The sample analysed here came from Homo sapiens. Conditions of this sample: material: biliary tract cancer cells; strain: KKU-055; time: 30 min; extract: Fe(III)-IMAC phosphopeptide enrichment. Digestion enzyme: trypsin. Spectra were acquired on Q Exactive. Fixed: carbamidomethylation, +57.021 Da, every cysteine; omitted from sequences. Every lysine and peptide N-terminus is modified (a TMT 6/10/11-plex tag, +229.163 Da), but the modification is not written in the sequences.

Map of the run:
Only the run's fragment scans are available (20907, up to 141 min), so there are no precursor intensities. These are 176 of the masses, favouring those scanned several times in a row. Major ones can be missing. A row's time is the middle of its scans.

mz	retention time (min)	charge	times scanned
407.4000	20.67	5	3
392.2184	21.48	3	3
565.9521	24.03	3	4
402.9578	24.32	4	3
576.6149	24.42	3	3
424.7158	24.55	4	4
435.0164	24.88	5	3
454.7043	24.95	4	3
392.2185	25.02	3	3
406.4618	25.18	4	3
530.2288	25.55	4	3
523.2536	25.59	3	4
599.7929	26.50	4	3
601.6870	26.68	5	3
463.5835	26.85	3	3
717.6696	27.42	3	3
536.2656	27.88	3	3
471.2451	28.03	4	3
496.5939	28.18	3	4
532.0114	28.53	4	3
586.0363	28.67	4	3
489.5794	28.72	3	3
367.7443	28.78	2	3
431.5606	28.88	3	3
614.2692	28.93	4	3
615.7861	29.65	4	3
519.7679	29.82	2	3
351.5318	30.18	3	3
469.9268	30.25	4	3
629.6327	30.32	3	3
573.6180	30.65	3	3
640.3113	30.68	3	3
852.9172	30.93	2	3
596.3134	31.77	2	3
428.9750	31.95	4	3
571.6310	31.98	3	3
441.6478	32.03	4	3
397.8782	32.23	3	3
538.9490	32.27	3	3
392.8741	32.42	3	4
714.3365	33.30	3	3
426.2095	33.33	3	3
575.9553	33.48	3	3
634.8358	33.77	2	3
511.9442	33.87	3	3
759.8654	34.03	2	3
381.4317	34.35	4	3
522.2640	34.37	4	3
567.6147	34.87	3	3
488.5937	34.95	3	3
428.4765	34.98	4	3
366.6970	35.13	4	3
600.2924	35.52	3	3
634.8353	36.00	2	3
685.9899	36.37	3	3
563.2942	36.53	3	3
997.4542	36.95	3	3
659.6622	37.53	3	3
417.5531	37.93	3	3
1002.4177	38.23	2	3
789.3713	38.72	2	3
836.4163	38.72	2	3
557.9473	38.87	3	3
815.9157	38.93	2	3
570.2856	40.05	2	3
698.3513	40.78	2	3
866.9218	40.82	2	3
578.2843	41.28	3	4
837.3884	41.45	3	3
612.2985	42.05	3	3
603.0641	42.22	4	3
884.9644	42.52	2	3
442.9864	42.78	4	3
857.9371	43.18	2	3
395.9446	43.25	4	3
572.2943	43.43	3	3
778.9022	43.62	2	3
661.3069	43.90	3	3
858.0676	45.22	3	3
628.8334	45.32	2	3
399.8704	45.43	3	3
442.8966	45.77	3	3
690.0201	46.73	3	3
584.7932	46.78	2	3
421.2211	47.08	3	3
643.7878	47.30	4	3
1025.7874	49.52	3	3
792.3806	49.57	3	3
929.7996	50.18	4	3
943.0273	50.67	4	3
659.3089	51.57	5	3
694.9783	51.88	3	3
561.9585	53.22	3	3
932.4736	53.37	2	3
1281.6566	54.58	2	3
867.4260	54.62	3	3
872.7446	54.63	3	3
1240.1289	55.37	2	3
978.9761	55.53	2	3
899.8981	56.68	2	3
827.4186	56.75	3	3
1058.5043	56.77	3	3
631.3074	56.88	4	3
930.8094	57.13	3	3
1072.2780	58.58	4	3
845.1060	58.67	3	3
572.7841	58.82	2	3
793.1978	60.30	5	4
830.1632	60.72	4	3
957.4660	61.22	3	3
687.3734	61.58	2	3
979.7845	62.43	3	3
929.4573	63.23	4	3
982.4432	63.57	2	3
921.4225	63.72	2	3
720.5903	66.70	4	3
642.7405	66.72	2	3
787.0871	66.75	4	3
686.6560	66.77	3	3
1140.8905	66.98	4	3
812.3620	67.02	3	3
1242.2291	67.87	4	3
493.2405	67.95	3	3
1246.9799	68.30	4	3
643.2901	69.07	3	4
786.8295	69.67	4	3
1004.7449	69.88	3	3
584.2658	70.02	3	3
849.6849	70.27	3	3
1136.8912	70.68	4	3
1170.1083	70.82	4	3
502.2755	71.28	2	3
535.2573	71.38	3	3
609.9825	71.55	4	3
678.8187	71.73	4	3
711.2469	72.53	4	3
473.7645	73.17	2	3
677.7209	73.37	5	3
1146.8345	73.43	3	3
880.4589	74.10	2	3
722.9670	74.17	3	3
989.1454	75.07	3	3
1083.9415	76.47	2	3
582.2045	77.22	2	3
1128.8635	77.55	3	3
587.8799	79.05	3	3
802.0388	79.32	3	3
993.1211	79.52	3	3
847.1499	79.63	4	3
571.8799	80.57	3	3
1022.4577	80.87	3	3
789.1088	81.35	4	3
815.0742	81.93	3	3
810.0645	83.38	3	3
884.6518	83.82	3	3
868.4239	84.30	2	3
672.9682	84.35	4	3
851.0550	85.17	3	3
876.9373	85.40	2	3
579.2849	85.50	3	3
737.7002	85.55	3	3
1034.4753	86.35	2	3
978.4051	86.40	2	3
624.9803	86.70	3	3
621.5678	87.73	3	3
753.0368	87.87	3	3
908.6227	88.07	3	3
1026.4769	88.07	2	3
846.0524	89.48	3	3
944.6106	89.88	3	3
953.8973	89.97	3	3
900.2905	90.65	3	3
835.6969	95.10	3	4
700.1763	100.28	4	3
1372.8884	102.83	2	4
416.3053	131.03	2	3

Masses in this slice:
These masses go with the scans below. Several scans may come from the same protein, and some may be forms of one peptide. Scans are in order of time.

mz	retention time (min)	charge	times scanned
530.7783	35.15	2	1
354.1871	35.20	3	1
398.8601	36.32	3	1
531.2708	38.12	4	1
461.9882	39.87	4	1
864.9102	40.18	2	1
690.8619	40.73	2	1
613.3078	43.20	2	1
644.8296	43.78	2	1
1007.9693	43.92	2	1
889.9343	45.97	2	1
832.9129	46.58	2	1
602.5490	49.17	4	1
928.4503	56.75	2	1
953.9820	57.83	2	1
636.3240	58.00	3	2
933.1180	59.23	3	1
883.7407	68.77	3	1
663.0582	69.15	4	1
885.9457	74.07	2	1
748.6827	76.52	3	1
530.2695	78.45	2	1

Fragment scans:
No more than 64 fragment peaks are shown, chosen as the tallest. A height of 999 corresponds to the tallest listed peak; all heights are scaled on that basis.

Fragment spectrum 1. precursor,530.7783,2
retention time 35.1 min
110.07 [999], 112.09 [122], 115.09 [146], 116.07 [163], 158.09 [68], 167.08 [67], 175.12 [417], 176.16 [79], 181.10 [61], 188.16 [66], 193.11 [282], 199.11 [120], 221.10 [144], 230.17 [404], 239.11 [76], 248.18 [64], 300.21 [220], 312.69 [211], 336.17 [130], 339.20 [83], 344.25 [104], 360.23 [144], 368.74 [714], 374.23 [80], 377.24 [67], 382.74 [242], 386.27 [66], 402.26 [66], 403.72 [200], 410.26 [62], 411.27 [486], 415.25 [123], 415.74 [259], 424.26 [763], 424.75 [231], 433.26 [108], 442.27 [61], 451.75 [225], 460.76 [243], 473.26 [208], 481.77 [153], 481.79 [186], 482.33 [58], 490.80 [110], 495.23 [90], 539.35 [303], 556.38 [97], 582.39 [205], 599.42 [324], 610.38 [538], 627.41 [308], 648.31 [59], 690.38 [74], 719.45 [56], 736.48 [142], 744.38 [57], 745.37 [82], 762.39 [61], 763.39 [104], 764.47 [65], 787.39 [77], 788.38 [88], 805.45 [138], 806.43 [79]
Fragment assignments: 116.07 y1 | 386.27 b1 | 556.38 b3 | 627.41 b4 | 764.47 b5 | 382.74 b5++ | 199.11 y2-H3PO4 | 336.17 y3-H3PO4 | 482.33 b2-NH3 | 539.35 b3-NH3 | 610.38 b4-NH3 | 374.23 b5-NH3++ | 424.26 b6-H3PO4++ | 599.42 a4 | 736.48 a5 | 481.79 p-H3PO4++ | 110.07 imm H | 112.09 imm R-NH3 | 230.17 cleaved tag
Proposed peptides:
* RLGAHT(ph)P 0.98
From: Amyloid beta precursor protein binding family B member 1 (APBB1, O00213)

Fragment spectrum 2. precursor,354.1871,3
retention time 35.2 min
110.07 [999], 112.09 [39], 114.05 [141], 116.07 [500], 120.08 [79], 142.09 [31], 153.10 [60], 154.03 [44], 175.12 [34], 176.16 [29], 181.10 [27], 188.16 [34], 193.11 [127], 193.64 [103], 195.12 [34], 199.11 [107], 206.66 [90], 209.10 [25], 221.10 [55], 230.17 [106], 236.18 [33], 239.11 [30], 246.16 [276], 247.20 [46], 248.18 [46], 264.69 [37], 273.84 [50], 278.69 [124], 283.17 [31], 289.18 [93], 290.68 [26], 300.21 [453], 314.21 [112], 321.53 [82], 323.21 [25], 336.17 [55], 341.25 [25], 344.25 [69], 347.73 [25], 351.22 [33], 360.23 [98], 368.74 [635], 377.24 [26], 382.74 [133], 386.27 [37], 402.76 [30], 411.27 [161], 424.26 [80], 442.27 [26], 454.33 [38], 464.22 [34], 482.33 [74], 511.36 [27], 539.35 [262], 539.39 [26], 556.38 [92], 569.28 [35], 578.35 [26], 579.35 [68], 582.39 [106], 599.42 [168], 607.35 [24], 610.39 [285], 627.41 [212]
Same neutral mass as scan 1, at another charge and at about the same time. The peaks in common include scan 1's b1, b3, b4, b5++ and y1.
Fragment assignments: 116.07 y1 | 386.27 b1 | 193.64 b1++ | 556.38 b3 | 278.69 b3++ | 627.41 b4 | 314.21 b4++ | 382.74 b5++ | 199.11 y2-H3PO4 | 336.17 y3-H3PO4 | 464.22 y5-H3PO4 | 482.33 b2-NH3 | 539.35 b3-NH3 | 610.39 b4-NH3 | 424.26 b6-H3PO4++ | 599.42 a4 | 321.53 p-H3PO4+++ | 209.10 internal-AH | 110.07 imm H | 112.09 imm R-NH3 | 230.17 cleaved tag
Proposed peptides:
* RLGAHT(ph)P 0.99
From: Amyloid beta precursor protein binding family B member 1 (APBB1, O00213)

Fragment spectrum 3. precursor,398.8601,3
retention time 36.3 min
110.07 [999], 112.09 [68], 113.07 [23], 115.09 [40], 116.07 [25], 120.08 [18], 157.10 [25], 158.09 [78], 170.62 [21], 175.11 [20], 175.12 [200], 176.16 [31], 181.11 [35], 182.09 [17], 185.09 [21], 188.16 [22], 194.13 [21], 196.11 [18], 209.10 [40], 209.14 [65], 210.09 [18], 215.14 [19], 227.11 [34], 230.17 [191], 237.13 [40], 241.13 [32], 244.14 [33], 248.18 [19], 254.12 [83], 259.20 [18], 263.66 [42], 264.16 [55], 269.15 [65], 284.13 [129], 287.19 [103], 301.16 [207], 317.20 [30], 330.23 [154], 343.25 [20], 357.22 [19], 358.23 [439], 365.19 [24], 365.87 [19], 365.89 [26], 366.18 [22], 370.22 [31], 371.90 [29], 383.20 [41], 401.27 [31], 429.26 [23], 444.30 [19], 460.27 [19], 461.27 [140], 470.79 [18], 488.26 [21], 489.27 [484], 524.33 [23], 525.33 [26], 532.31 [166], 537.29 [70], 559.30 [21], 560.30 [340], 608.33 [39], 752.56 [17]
Fragment assignments: 175.12 y1 | 287.19 b1 | 358.23 b2 | 489.27 b3 | 560.30 b4 | 158.09 y1-NH3 | 244.14 y2-H3PO4 | 301.16 y3-H3PO4 | 537.29 y5-H3PO4 | 269.15 y5-H3PO4++ | 608.33 y6-H3PO4 | 259.20 a1 | 330.23 a2 | 461.27 a3 | 532.31 a4 | 157.10 internal-VG | 181.11 internal-AH-CO | 209.10 internal-AH | 209.14 internal-HV-CO | 237.13 internal-HV | 365.19 internal-AHVG | 110.07 imm H | 112.09 imm R-NH3 | 230.17 cleaved tag
Proposed peptides:
* GAMAHVGS(ph)R 0.99
From: Isoform 1 of ADP-ribosylation factor-like protein 6-interacting protein 4 (ARL6IP4, Q66PJ3-1) (or a close relative)

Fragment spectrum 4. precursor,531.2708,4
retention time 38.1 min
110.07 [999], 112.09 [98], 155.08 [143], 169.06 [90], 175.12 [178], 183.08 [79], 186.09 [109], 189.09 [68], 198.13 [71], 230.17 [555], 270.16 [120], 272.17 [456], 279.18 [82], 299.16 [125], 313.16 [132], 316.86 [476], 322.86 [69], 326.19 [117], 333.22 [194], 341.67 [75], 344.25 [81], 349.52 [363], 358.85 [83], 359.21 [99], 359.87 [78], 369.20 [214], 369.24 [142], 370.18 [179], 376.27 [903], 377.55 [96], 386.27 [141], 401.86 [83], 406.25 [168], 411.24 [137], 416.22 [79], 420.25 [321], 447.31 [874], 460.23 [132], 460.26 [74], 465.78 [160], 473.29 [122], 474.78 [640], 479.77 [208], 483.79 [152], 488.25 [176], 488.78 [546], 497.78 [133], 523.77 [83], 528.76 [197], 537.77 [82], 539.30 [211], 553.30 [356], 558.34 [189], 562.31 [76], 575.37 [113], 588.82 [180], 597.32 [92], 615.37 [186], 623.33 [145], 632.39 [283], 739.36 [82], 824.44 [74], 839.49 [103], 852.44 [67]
Fragment assignments: 376.27 y1 | 447.31 y2 | 575.37 y3 | 632.39 y4 | 460.26 y7++ | 386.27 b1 | 537.77 b7++ | 358.85 b7+++ | 401.86 b8+++ | 558.34 y3-NH3 | 615.37 y4-NH3 | 416.22 y6-NH3++ | 333.22 b4-H3PO4++ | 839.49 b6-H3PO4 | 420.25 b6-H3PO4++ | 460.23 b6-H2O++ | 488.78 b7-H3PO4++ | 528.76 b7-H2O++ | 553.30 b8-H3PO4++ | 588.82 b9-H3PO4++ | 186.09 internal-GQ | 110.07 imm H | 112.09 imm R-NH3 | 230.17 cleaved tag
Proposed peptides:
* RPLS(ph)SSHEASEGQAK 0.85
* RPLSS(ph)SHEASEGQAK 0.10
* RPLSSS(ph)HEASEGQAK 0.05
The peaks do not settle the modification site.
From: Phosphatase and actin regulator 4 (PHACTR4, Q8IZ21)

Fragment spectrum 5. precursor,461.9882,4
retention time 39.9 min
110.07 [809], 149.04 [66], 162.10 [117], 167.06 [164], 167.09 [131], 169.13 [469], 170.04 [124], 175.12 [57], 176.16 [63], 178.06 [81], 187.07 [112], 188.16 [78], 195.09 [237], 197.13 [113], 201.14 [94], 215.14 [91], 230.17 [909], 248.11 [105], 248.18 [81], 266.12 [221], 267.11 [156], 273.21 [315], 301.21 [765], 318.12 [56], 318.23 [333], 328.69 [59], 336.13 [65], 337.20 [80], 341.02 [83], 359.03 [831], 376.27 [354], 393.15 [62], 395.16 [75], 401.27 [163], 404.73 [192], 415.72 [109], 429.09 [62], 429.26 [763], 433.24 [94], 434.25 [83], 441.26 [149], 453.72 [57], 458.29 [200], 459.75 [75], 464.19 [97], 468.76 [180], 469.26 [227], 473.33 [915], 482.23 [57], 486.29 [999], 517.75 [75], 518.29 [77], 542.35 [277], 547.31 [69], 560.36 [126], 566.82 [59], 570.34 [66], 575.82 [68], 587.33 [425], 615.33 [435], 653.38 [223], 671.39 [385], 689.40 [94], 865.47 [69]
Fragment assignments: 376.27 y1 | 473.33 y2 | 453.72 y5++ | 482.23 y6++ | 517.75 y7++ | 301.21 b1 | 429.26 b2 | 486.29 b3 | 615.33 b4 | 542.35 y3-H3PO4 | 671.39 y4-H3PO4 | 404.73 y5-H3PO4++ | 433.24 y6-H3PO4++ | 468.76 y7-H3PO4++ | 518.29 y8-H3PO4++ | 566.82 y9-H3PO4++ | 469.26 b3-NH3 | 273.21 a1 | 401.27 a2 | 458.29 a3 | 587.33 a4 | 167.09 internal-GH-CO | 169.13 internal-PV-CO | 187.07 internal-GE | 195.09 internal-GH | 197.13 internal-PV | 266.12 internal-AGH | 267.11 internal-HE | 395.16 internal-AGHE | 110.07 imm H | 230.17 cleaved tag
Proposed peptides:
* AQGEPVAGHES(ph)PK 0.99
From: Protein transport protein Sec31A (SEC31A, O94979)

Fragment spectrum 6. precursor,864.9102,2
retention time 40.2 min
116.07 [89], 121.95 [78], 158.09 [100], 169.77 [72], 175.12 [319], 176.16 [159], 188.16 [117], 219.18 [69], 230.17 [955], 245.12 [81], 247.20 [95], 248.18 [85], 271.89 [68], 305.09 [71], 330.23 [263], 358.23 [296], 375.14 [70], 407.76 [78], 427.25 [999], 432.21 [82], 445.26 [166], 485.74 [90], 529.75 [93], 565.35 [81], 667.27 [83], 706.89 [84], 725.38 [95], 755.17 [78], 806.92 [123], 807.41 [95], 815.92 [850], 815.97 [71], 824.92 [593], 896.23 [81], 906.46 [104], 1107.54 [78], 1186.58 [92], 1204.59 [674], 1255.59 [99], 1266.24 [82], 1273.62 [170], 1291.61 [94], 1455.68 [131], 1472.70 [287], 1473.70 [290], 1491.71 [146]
Fragment assignments: 175.12 y1 | 906.46 y10 | 1107.54 y12 | 1204.59 y13 | 358.23 b1 | 158.09 y1-NH3 | 245.12 y2-NH3 | 1186.58 y13-H2O | 1273.62 y14-H3PO4 | 427.25 b2-H3PO4 | 330.23 a1 | 815.92 p-H3PO4++ | 230.17 cleaved tag
Proposed peptides:
* QS(ph)PNSSSAAASVASR 0.85
* none of these 0.15
From: Probable E3 ubiquitin-protein ligase IRF2BPL (IRF2BPL, Q9H1B7)

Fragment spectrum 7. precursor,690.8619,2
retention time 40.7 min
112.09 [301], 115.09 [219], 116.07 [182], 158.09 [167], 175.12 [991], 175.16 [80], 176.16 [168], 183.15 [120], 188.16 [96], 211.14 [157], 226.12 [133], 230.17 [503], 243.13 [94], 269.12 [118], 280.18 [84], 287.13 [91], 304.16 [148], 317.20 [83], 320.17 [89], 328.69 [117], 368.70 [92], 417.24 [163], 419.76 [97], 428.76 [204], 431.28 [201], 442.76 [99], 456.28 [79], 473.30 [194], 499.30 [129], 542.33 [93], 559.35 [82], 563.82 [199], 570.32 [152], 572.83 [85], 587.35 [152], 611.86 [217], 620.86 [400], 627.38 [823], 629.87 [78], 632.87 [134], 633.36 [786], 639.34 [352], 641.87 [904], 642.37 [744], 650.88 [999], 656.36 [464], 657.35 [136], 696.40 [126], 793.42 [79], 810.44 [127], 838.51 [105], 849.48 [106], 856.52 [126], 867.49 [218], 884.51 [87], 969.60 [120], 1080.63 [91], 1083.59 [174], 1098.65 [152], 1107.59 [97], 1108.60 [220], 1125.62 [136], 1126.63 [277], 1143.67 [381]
Fragment assignments: 175.12 y1 | 304.16 y2 | 417.24 y3 | 627.38 y5 | 317.20 b1 | 473.30 b2 | 587.35 b3 | 158.09 y1-NH3 | 287.13 y2-NH3 | 696.40 y6-H3PO4 | 810.44 y7-H3PO4 | 456.28 b2-NH3 | 570.32 b3-NH3 | 656.36 b4-H3PO4 | 328.69 b4-H3PO4++ | 559.35 a3 | 641.87 p-H3PO4++ | 112.09 imm R-NH3 | 230.17 cleaved tag
Proposed peptides:
* SRNS(ph)PLLER 0.99
From: Serine/threonine-protein kinase MARK2 (MARK2, Q7KZI7)

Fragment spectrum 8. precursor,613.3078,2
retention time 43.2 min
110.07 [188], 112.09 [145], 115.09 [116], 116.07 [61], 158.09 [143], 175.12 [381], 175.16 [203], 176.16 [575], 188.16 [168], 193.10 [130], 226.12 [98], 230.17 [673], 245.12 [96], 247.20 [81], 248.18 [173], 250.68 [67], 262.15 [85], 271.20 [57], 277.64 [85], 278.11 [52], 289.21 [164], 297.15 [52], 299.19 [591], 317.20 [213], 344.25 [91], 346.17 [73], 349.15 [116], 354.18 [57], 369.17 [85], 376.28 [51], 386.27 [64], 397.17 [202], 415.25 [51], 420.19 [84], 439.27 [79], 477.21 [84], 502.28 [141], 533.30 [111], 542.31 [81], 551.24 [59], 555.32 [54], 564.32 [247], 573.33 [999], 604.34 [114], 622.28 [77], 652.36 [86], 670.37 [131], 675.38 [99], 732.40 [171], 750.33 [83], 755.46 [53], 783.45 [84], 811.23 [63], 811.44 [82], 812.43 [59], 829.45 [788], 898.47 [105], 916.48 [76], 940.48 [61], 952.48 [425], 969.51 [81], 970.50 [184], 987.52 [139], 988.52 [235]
Fragment assignments: 175.12 y1 | 262.15 y2 | 533.30 y5 | 604.34 y6 | 675.38 y7 | 732.40 y8 | 829.45 y9 | 397.17 b1 | 551.24 b3 | 622.28 b4 | 750.33 b6 | 158.09 y1-NH3 | 245.12 y2-NH3 | 346.17 y3-NH3 | 811.44 y9-H2O | 812.43 y9-NH3 | 652.36 b6-H3PO4 | 369.17 a1 | 564.32 p-H3PO4++ | 226.12 internal-PGA | 297.15 internal-PGAA | 354.18 internal-PGAAG | 112.09 imm R-NH3 | 230.17 cleaved tag
Proposed peptides:
* S(ph)PGAAGLTSR 0.99
From: HCLS1-binding protein 3 (HS1BP3, Q53T59)

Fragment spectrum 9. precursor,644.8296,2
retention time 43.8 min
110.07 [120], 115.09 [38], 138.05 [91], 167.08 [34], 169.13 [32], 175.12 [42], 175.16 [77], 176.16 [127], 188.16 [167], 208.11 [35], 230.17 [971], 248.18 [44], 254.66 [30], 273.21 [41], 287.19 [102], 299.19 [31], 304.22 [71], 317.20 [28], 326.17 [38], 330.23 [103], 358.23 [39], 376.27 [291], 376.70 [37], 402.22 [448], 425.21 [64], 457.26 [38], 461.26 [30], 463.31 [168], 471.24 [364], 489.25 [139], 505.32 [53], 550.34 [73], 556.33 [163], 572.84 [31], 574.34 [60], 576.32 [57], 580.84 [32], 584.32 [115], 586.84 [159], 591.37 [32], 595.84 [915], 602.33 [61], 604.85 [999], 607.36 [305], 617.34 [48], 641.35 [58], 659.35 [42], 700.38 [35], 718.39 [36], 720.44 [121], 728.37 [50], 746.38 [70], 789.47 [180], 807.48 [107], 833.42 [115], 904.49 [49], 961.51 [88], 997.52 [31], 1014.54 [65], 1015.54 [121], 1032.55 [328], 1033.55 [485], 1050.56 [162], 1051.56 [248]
Fragment assignments: 376.27 y1 | 463.31 y2 | 550.34 y3 | 607.36 y4 | 720.44 y5 | 287.19 b1 | 402.22 b2 | 789.47 y6-H3PO4 | 904.49 y7-H3PO4 | 471.24 b3-H3PO4 | 584.32 b4-H3PO4 | 641.35 b5-H3PO4 | 728.37 b6-H3PO4 | 595.84 p-H3PO4++ | 230.17 cleaved tag
Proposed peptides:
* GDS(ph)IGSSK 0.95
From: R3H domain-containing protein 2 (R3HDM2, Q9Y2K5)

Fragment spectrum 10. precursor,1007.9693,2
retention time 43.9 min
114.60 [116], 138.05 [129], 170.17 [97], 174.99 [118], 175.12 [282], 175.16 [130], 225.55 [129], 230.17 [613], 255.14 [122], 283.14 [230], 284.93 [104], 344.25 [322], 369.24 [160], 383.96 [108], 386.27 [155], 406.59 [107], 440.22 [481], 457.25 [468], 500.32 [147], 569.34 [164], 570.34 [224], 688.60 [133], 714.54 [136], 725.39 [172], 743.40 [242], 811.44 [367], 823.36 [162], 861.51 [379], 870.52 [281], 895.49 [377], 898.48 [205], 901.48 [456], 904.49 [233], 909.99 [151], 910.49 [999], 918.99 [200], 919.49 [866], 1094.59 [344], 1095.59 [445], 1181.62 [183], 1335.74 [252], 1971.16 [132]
Fragment assignments: 175.12 y1 | 457.25 y4 | 811.44 y8 | 898.48 y9 | 1094.59 y11 | 1181.62 y12 | 386.27 b1 | 500.32 b2 | 440.22 y4-NH3 | 569.34 b3-H3PO4 | 823.36 b5-H3PO4 | 283.14 internal-PGQ | 230.17 cleaved tag | 1095.59 y11 13C
Proposed peptides:
* RNS(ph)S(ph)SPVSPASVPGQR 0.65
* RNS(ph)SS(ph)PVSPASVPGQR 0.20
* RNSS(ph)S(ph)PVSPASVPGQR 0.05
The peaks do not settle the modification site.
From: Probable E3 ubiquitin-protein ligase IRF2BPL (IRF2BPL, Q9H1B7)

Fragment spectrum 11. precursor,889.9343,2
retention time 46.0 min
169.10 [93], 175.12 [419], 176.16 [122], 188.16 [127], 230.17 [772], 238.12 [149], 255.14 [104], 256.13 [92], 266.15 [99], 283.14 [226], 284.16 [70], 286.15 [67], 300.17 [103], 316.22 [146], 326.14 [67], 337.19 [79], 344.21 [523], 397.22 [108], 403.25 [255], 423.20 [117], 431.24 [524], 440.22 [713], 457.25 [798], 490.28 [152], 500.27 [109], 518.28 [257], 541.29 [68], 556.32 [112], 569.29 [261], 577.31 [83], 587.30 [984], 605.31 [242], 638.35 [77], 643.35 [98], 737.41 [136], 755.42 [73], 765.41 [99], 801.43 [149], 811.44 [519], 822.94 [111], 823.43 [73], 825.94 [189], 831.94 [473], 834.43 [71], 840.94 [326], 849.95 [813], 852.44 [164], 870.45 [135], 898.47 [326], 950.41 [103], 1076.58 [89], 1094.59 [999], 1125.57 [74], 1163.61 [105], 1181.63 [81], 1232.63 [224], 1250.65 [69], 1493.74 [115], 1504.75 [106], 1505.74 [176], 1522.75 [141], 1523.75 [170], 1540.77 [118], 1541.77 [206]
Fragment assignments: 175.12 y1 | 457.25 y4 | 556.32 y5 | 643.35 y6 | 811.44 y8 | 898.47 y9 | 1094.59 y11 | 344.21 b1 | 431.24 b2 | 518.28 b3 | 286.15 y2-NH3 | 440.22 y4-NH3 | 397.22 y8-H2O++ | 1076.58 y11-H2O | 1163.61 y12-H3PO4 | 1250.65 y13-H3PO4 | 500.27 b3-H2O | 587.30 b4-H3PO4 | 870.45 b7-H3PO4 | 950.41 b7-H2O | 1125.57 b10-H3PO4 | 316.22 a1 | 403.25 a2 | 490.28 a3 | 840.94 p-H3PO4++ | 169.10 internal-PA | 238.12 internal-SPA-H2O | 256.13 internal-SPA | 266.15 internal-PVS-H2O | 283.14 internal-PGQ | 284.16 internal-PVS | 230.17 cleaved tag
Proposed peptides:
* NSSS(ph)PVSPASVPGQR 0.80
* NSSSPVS(ph)PASVPGQR 0.20
The peaks do not settle the modification site.
From: Probable E3 ubiquitin-protein ligase IRF2BPL (IRF2BPL, Q9H1B7)

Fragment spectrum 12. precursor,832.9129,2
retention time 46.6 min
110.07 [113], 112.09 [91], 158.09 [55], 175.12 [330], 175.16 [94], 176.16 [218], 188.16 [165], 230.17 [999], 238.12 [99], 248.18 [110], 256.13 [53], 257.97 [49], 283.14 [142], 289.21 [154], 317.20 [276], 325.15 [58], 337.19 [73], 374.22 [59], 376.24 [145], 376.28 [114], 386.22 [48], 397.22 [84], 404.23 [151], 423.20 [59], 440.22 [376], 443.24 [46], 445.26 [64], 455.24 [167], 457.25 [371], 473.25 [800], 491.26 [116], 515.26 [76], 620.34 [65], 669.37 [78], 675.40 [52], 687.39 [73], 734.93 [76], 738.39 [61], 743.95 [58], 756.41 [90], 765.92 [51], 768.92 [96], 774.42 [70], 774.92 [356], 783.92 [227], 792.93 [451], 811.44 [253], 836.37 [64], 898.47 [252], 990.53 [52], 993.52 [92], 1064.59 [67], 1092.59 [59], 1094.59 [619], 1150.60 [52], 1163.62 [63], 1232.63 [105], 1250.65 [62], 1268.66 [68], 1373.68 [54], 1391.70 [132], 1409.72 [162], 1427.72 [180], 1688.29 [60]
Fragment assignments: 175.12 y1 | 457.25 y4 | 811.44 y8 | 898.47 y9 | 1094.59 y11 | 317.20 b1 | 404.23 b2 | 158.09 y1-NH3 | 440.22 y4-NH3 | 397.22 y8-H2O++ | 1163.62 y12-H3PO4 | 1250.65 y13-H3PO4 | 386.22 b2-H2O | 473.25 b3-H3PO4 | 669.37 b5-H3PO4 | 756.41 b6-H3PO4 | 836.37 b6-H2O | 289.21 a1 | 376.24 a2 | 783.92 p-H3PO4++ | 238.12 internal-SPA-H2O | 256.13 internal-SPA | 283.14 internal-PGQ | 112.09 imm R-NH3 | 230.17 cleaved tag
Proposed peptides:
* SSS(ph)PVSPASVPGQR 0.98
From: Probable E3 ubiquitin-protein ligase IRF2BPL (IRF2BPL, Q9H1B7)

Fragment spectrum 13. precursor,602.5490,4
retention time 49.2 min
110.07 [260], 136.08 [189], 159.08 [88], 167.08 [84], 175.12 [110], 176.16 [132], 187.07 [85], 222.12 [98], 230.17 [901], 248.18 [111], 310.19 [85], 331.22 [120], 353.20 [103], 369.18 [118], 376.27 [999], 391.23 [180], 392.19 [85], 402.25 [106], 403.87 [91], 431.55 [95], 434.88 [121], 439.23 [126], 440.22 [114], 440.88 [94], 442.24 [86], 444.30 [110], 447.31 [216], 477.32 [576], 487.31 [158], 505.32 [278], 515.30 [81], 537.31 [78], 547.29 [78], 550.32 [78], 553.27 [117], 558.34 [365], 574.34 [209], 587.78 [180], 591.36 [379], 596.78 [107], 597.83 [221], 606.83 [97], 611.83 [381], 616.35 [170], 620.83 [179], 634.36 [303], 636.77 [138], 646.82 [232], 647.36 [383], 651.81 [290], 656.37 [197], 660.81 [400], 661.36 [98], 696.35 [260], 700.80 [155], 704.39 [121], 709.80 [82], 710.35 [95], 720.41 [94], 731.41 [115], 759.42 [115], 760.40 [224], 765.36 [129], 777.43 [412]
Fragment assignments: 376.27 y1 | 477.32 y2 | 591.36 y3 | 720.41 y4 | 777.43 y5 | 331.22 b1 | 709.80 b9++ | 574.34 y3-NH3 | 759.42 y5-H2O | 760.40 y5-NH3 | 550.32 y8-H2O++ | 440.22 b5-H3PO4++ | 553.27 b7-H3PO4++ | 596.78 b8-H3PO4++ | 636.77 b8-H2O++ | 660.81 b9-H3PO4++ | 700.80 b9-H2O++ | 710.35 b10-H3PO4++ | 230.17 cleaved tag
Proposed peptides:
* TRS(ph)RS(ph)PESQVIGENTK 0.90
* T(ph)RSRS(ph)PESQVIGENTK 0.05
The peaks do not settle the modification site.
From: Isoform 2 of Zinc finger Ran-binding domain-containing protein 2 (ZRANB2, O95218-2)

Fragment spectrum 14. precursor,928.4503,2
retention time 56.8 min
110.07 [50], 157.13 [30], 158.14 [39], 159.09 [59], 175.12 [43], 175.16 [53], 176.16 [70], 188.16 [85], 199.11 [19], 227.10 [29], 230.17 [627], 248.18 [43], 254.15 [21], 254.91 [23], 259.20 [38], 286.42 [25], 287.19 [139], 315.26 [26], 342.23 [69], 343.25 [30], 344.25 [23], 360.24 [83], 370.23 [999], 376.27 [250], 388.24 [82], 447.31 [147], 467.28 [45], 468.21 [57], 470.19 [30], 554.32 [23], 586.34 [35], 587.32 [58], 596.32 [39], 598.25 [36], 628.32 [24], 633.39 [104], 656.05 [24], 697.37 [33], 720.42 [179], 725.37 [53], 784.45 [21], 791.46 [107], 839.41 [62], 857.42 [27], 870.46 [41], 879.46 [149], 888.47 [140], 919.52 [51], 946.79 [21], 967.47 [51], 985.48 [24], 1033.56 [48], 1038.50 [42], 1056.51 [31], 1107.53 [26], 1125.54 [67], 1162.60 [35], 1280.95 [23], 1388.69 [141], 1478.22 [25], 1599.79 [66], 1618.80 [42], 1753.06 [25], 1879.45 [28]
Fragment assignments: 376.27 y1 | 447.31 y2 | 633.39 y3 | 720.42 y4 | 791.46 y5 | 919.52 y6 | 1033.56 y7 | 1162.60 y8 | 1388.69 y10 | 287.19 b1 | 468.21 b2 | 370.23 b2-H3PO4 | 467.28 b3-H3PO4 | 596.32 b4-H3PO4 | 725.37 b5-H3PO4 | 839.41 b6-H3PO4 | 967.47 b7-H3PO4 | 1038.50 b8-H3PO4 | 1125.54 b9-H3PO4 | 259.20 a1 | 879.46 p-H3PO4++ | 199.11 internal-PE-CO | 227.10 internal-PE | 470.19 internal-PEEN | 598.25 internal-PEENQ | 159.09 imm W | 230.17 cleaved tag
Proposed peptides:
* GT(ph)PEENQASWAK 0.99
From: Jupiter microtubule associated homolog 1 (JPT1, Q9UK76)

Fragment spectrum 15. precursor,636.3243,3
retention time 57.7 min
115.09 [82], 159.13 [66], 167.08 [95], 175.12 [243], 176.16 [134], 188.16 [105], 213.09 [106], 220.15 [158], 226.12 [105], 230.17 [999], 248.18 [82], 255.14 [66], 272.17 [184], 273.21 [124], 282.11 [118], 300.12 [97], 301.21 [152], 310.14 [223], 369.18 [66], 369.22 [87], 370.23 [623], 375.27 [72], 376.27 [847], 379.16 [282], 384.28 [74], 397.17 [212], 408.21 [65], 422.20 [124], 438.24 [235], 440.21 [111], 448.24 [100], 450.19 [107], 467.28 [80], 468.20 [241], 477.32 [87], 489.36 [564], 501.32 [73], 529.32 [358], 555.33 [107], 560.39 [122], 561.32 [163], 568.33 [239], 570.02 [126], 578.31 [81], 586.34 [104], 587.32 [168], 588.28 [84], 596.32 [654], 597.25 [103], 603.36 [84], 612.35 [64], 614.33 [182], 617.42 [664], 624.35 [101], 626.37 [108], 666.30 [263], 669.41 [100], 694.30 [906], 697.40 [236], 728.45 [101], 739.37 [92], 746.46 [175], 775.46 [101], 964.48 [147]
Fragment assignments: 376.27 y1 | 489.36 y2 | 560.39 y3 | 617.42 y4 | 746.46 y5 | 448.24 y11+++ | 301.21 b1 | 468.20 b2 | 694.30 b4 | 728.45 y5-H2O | 370.23 b2-H3PO4 | 450.19 b2-H2O | 467.28 b3-H3PO4 | 596.32 b4-H3PO4 | 273.21 a1 | 440.21 a2 | 666.30 a4 | 213.09 internal-PD | 282.11 internal-PDS-H2O | 300.12 internal-PDS | 310.14 internal-PPD | 397.17 internal-PPDS | 597.25 internal-PPDSAE | 230.17 cleaved tag
Proposed peptides:
* AS(ph)PEPPDSAEGALK 0.99
From: Probable E3 ubiquitin-protein ligase IRF2BPL (IRF2BPL, Q9H1B7)

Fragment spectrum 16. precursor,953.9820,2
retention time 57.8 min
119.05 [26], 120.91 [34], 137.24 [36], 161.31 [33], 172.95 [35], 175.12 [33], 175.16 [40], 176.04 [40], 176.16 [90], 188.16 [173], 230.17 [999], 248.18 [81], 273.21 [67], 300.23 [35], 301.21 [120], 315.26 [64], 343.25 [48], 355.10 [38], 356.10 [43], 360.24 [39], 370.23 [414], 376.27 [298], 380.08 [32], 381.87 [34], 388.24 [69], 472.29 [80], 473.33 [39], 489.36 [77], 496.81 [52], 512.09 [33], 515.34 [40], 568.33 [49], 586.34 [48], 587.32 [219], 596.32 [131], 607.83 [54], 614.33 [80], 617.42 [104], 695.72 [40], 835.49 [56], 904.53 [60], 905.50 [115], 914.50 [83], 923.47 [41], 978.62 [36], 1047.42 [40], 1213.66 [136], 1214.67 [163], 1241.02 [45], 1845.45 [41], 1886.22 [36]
Same neutral mass as scan 15, at another charge and at about the same time. Shared peaks include that scan's b1, y1, y2 and y4.
Fragment assignments: 376.27 y1 | 489.36 y2 | 617.42 y4 | 904.53 y7 | 1213.66 y10 | 301.21 b1 | 370.23 b2-H3PO4 | 596.32 b4-H3PO4 | 273.21 a1 | 230.17 cleaved tag | 1214.67 y10 13C
Proposed peptides:
* AS(ph)PEPPDSAEGALK 0.95
From: Probable E3 ubiquitin-protein ligase IRF2BPL (IRF2BPL, Q9H1B7)

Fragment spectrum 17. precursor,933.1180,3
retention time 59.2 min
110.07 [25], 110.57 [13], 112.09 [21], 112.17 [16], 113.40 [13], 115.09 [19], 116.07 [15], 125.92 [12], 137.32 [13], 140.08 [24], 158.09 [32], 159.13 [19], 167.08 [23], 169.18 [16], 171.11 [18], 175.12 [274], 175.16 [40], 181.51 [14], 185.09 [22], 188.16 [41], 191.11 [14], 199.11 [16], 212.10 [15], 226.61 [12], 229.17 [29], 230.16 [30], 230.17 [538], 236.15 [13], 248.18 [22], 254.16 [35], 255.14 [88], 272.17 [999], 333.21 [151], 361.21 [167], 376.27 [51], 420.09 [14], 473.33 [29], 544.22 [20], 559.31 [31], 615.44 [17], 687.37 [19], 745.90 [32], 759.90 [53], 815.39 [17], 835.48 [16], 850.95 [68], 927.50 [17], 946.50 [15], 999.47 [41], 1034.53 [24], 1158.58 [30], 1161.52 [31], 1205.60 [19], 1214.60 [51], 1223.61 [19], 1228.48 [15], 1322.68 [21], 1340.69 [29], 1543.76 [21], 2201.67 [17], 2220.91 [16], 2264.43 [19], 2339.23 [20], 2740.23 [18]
Fragment assignments: 175.12 y1 | 272.17 y2 | 815.39 y7 | 999.47 y9 | 361.21 b1 | 559.31 b3 | 687.37 b4 | 1161.52 b8 | 759.90 b9++ | 158.09 y1-NH3 | 254.16 y2-H2O | 255.14 y2-NH3 | 850.95 b11-H3PO4++ | 1214.60 b18-H3PO4++ | 333.21 a1 | 167.08 internal-PS-H2O | 171.11 internal-PT-CO | 185.09 internal-PS | 199.11 internal-PT | 544.22 internal-PTTED | 112.09 imm R-NH3 | 230.17 cleaved tag
Proposed peptides:
* MPTQSEEEKLS(ph)PSPTTEDPR 0.90
From: Metastasis-associated protein MTA3 (MTA3, Q9BTC8)

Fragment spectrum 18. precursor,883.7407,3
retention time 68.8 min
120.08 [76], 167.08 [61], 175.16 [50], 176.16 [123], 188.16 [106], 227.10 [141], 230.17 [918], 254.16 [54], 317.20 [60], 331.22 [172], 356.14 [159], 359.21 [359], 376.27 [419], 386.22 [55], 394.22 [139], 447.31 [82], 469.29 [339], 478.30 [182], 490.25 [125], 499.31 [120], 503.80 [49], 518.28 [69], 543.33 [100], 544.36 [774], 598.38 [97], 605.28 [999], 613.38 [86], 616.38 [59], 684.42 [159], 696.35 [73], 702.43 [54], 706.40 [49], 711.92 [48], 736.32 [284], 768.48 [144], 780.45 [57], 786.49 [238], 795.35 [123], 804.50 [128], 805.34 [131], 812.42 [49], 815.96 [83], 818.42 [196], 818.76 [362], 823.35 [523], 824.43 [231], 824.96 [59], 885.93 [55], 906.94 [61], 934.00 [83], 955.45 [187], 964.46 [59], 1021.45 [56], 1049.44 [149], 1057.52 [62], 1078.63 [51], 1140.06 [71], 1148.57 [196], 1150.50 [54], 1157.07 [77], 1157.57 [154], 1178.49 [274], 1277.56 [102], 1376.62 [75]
Fragment assignments: 376.27 y1 | 447.31 y2 | 544.36 y3 | 518.28 y7++ | 359.21 b1 | 490.25 b2 | 605.28 b3 | 736.32 b4 | 823.35 b5 | 1049.44 b7 | 1178.49 b8 | 1277.56 b9 | 1376.62 b10 | 613.38 y4-H3PO4 | 684.42 y5-H3PO4 | 469.29 y7-H3PO4++ | 805.34 b5-H2O | 331.22 a1 | 795.35 a5 | 1021.45 a7 | 1150.50 a8 | 227.10 internal-PE | 254.16 internal-PR | 356.14 internal-PEE | 230.17 cleaved tag
Proposed peptides:
* EMDMSPEEVVAS(ph)PRAS(ph)PAK 0.99
From: E3 ubiquitin-protein ligase TRIM32 (TRIM32, Q13049)

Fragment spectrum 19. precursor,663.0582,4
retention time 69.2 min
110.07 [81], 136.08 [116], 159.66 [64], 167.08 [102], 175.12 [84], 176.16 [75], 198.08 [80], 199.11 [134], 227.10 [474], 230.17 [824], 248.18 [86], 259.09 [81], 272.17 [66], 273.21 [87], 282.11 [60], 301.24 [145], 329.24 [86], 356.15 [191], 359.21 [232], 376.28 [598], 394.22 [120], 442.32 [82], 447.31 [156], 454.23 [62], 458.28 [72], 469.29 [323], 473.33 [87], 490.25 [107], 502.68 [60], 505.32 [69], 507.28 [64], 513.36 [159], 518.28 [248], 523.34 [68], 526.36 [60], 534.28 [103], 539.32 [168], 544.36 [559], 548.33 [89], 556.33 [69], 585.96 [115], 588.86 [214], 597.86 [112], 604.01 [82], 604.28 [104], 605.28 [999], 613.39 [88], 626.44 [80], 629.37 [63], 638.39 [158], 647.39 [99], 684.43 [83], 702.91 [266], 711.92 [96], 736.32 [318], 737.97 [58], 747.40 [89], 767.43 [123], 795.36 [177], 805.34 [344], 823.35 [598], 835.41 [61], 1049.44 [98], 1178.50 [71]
The same neutral mass as scan 18, in a different charge state and at about the same time. The peaks in common include that scan's b4, b5, b7, b8, y1, y2, y3 and y7++.
Fragment assignments: 376.28 y1 | 447.31 y2 | 544.36 y3 | 518.28 y7++ | 359.21 b1 | 490.25 b2 | 605.28 b3 | 736.32 b4 | 823.35 b5 | 1049.44 b7 | 1178.50 b8 | 613.39 y4-H3PO4 | 684.43 y5-H3PO4 | 469.29 y7-H3PO4++ | 805.34 b5-H2O | 795.36 a5 | 199.11 internal-PE-CO | 227.10 internal-PE | 259.09 internal-EE | 356.15 internal-PEE | 230.17 cleaved tag
Proposed peptides:
* EMDMSPEEVVAS(ph)PRAS(ph)PAK 0.60
* EMDMS(ph)PEEVVASPRAS(ph)PAK 0.35
The peaks do not settle the modification site.
From: E3 ubiquitin-protein ligase TRIM32 (TRIM32, Q13049)

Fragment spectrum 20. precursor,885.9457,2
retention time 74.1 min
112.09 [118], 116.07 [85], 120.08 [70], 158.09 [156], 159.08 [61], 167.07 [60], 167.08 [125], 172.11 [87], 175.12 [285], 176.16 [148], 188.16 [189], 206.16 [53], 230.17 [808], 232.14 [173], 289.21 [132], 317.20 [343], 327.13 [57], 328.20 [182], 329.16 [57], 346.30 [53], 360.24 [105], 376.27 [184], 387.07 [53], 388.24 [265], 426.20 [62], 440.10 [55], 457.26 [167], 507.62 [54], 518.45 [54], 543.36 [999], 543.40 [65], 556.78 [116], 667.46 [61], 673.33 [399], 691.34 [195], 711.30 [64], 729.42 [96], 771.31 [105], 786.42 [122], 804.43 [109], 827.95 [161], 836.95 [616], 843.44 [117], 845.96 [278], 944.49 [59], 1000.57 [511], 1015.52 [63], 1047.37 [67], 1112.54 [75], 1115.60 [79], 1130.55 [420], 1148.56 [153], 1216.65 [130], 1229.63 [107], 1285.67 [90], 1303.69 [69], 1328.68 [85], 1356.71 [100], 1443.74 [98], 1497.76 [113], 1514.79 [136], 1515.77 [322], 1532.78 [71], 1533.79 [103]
Fragment assignments: 175.12 y1 | 232.14 y2 | 543.36 y5 | 729.42 y7 | 1000.57 y10 | 1115.60 y11 | 1216.65 y12 | 317.20 b1 | 388.24 b2 | 771.31 b5 | 158.09 y1-NH3 | 328.20 y3-NH3 | 1285.67 y13-H3PO4 | 1356.71 y14-H3PO4 | 457.26 b3-H3PO4 | 673.33 b5-H3PO4 | 786.42 b6-H3PO4 | 843.44 b7-H3PO4 | 944.49 b8-H3PO4 | 1015.52 b9-H3PO4 | 1130.55 b10-H3PO4 | 1229.63 b11-H3PO4 | 1328.68 b12-H3PO4 | 289.21 a1 | 360.24 a2 | 836.95 p-H3PO4++ | 159.08 internal-GT | 112.09 imm R-NH3 | 230.17 cleaved tag
Proposed peptides:
* SAS(ph)TDLGTADVVLGR 0.98
From: R3H domain-containing protein 2 (R3HDM2, Q9Y2K5)

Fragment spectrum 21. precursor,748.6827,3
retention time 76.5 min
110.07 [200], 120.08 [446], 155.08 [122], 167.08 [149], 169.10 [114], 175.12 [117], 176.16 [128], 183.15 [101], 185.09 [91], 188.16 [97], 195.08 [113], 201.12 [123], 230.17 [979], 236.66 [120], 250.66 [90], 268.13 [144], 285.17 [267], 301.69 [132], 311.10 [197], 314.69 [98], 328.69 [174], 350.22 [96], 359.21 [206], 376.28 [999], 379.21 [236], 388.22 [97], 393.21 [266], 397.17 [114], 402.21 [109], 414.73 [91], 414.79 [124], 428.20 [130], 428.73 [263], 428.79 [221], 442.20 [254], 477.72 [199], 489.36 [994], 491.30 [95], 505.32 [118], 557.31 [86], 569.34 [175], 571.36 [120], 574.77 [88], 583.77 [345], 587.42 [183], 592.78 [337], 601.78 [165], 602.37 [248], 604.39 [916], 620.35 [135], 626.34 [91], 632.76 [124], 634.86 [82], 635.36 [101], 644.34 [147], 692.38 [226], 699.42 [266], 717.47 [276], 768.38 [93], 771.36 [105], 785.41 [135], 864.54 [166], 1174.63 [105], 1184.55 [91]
Fragment assignments: 376.28 y1 | 489.36 y2 | 604.39 y3 | 717.47 y4 | 864.54 y5 | 250.66 b2++ | 442.20 b5++ | 477.72 b6++ | 569.34 b3-H3PO4 | 285.17 b3-H3PO4++ | 328.69 b4-H3PO4++ | 785.41 b5-H3PO4 | 393.21 b5-H3PO4++ | 428.73 b6-H3PO4++ | 120.08 imm F | 230.17 cleaved tag
Proposed peptides:
* RNS(ph)SEASS(ph)GDFLDLK 0.50
* RNS(ph)SEAS(ph)SGDFLDLK 0.45
The peaks do not settle the modification site.
From: Jupiter microtubule associated homolog 1 (JPT1, Q9UK76)

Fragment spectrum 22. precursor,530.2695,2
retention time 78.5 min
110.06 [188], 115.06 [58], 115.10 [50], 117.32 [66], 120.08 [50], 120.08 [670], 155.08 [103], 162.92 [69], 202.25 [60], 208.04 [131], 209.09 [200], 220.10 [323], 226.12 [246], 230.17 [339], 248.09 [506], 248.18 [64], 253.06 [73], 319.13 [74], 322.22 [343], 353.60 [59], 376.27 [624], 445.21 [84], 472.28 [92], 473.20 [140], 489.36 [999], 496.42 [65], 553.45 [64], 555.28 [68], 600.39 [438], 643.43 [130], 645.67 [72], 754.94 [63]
Fragment assignments: -
Proposed peptides: none found

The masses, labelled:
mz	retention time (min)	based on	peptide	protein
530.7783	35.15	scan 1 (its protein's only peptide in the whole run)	RLGAHT(ph)P	APBB1 (rests on one peptide)
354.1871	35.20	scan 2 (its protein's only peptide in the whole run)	RLGAHT(ph)P	APBB1 (rests on one peptide)
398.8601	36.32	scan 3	GAMAHVGS(ph)R	ARL6IP4 (or a close relative)
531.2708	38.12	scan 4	RPLS(ph)SSHEASEGQAK (site uncertain)	PHACTR4
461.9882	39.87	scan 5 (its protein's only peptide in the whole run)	AQGEPVAGHES(ph)PK	SEC31A (rests on one peptide)
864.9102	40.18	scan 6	QS(ph)PNSSSAAASVASR	IRF2BPL
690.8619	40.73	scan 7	SRNS(ph)PLLER	MARK2
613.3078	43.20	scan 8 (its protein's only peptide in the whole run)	S(ph)PGAAGLTSR	HS1BP3 (rests on one peptide)
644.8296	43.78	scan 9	GDS(ph)IGSSK	R3HDM2
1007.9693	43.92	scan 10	RNS(ph)S(ph)SPVSPASVPGQR (site uncertain)	IRF2BPL
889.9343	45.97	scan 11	NSSS(ph)PVSPASVPGQR (site uncertain)	IRF2BPL
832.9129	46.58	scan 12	SSS(ph)PVSPASVPGQR	IRF2BPL
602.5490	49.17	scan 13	TRS(ph)RS(ph)PESQVIGENTK (site uncertain)	ZRANB2
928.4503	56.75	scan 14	GT(ph)PEENQASWAK	JPT1
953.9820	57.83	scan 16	AS(ph)PEPPDSAEGALK	IRF2BPL
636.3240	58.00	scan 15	AS(ph)PEPPDSAEGALK	IRF2BPL
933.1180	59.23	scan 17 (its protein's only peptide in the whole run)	MPTQSEEEKLS(ph)PSPTTEDPR	MTA3 (rests on one peptide)
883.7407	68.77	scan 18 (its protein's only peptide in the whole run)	EMDMSPEEVVAS(ph)PRAS(ph)PAK	TRIM32 (rests on one peptide)
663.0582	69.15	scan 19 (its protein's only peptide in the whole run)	EMDMSPEEVVAS(ph)PRAS(ph)PAK (site uncertain)	TRIM32 (rests on one peptide)
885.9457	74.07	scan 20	SAS(ph)TDLGTADVVLGR	R3HDM2
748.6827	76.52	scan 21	RNS(ph)SEASS(ph)GDFLDLK (site uncertain)	JPT1
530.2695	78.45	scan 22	unlabelled	-

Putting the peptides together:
- Scans 6, 10, 11, 12, 15 and 16: 5 peptides of Probable E3 ubiquitin-protein ligase IRF2BPL (IRF2BPL, Q9H1B7). These scans cover residues 214-228, 546-559 and 655-670 of its 796 residues.
- Scans 9 and 20: 2 peptides of R3H domain-containing protein 2 (R3HDM2, Q9Y2K5). These scans cover residues 359-366 and 853-867 of its 976 residues.
- Scans 14 and 21: 2 peptides of Jupiter microtubule associated homolog 1 (JPT1, Q9UK76). These scans cover residues 53-64 and 85-99 of its 154 residues.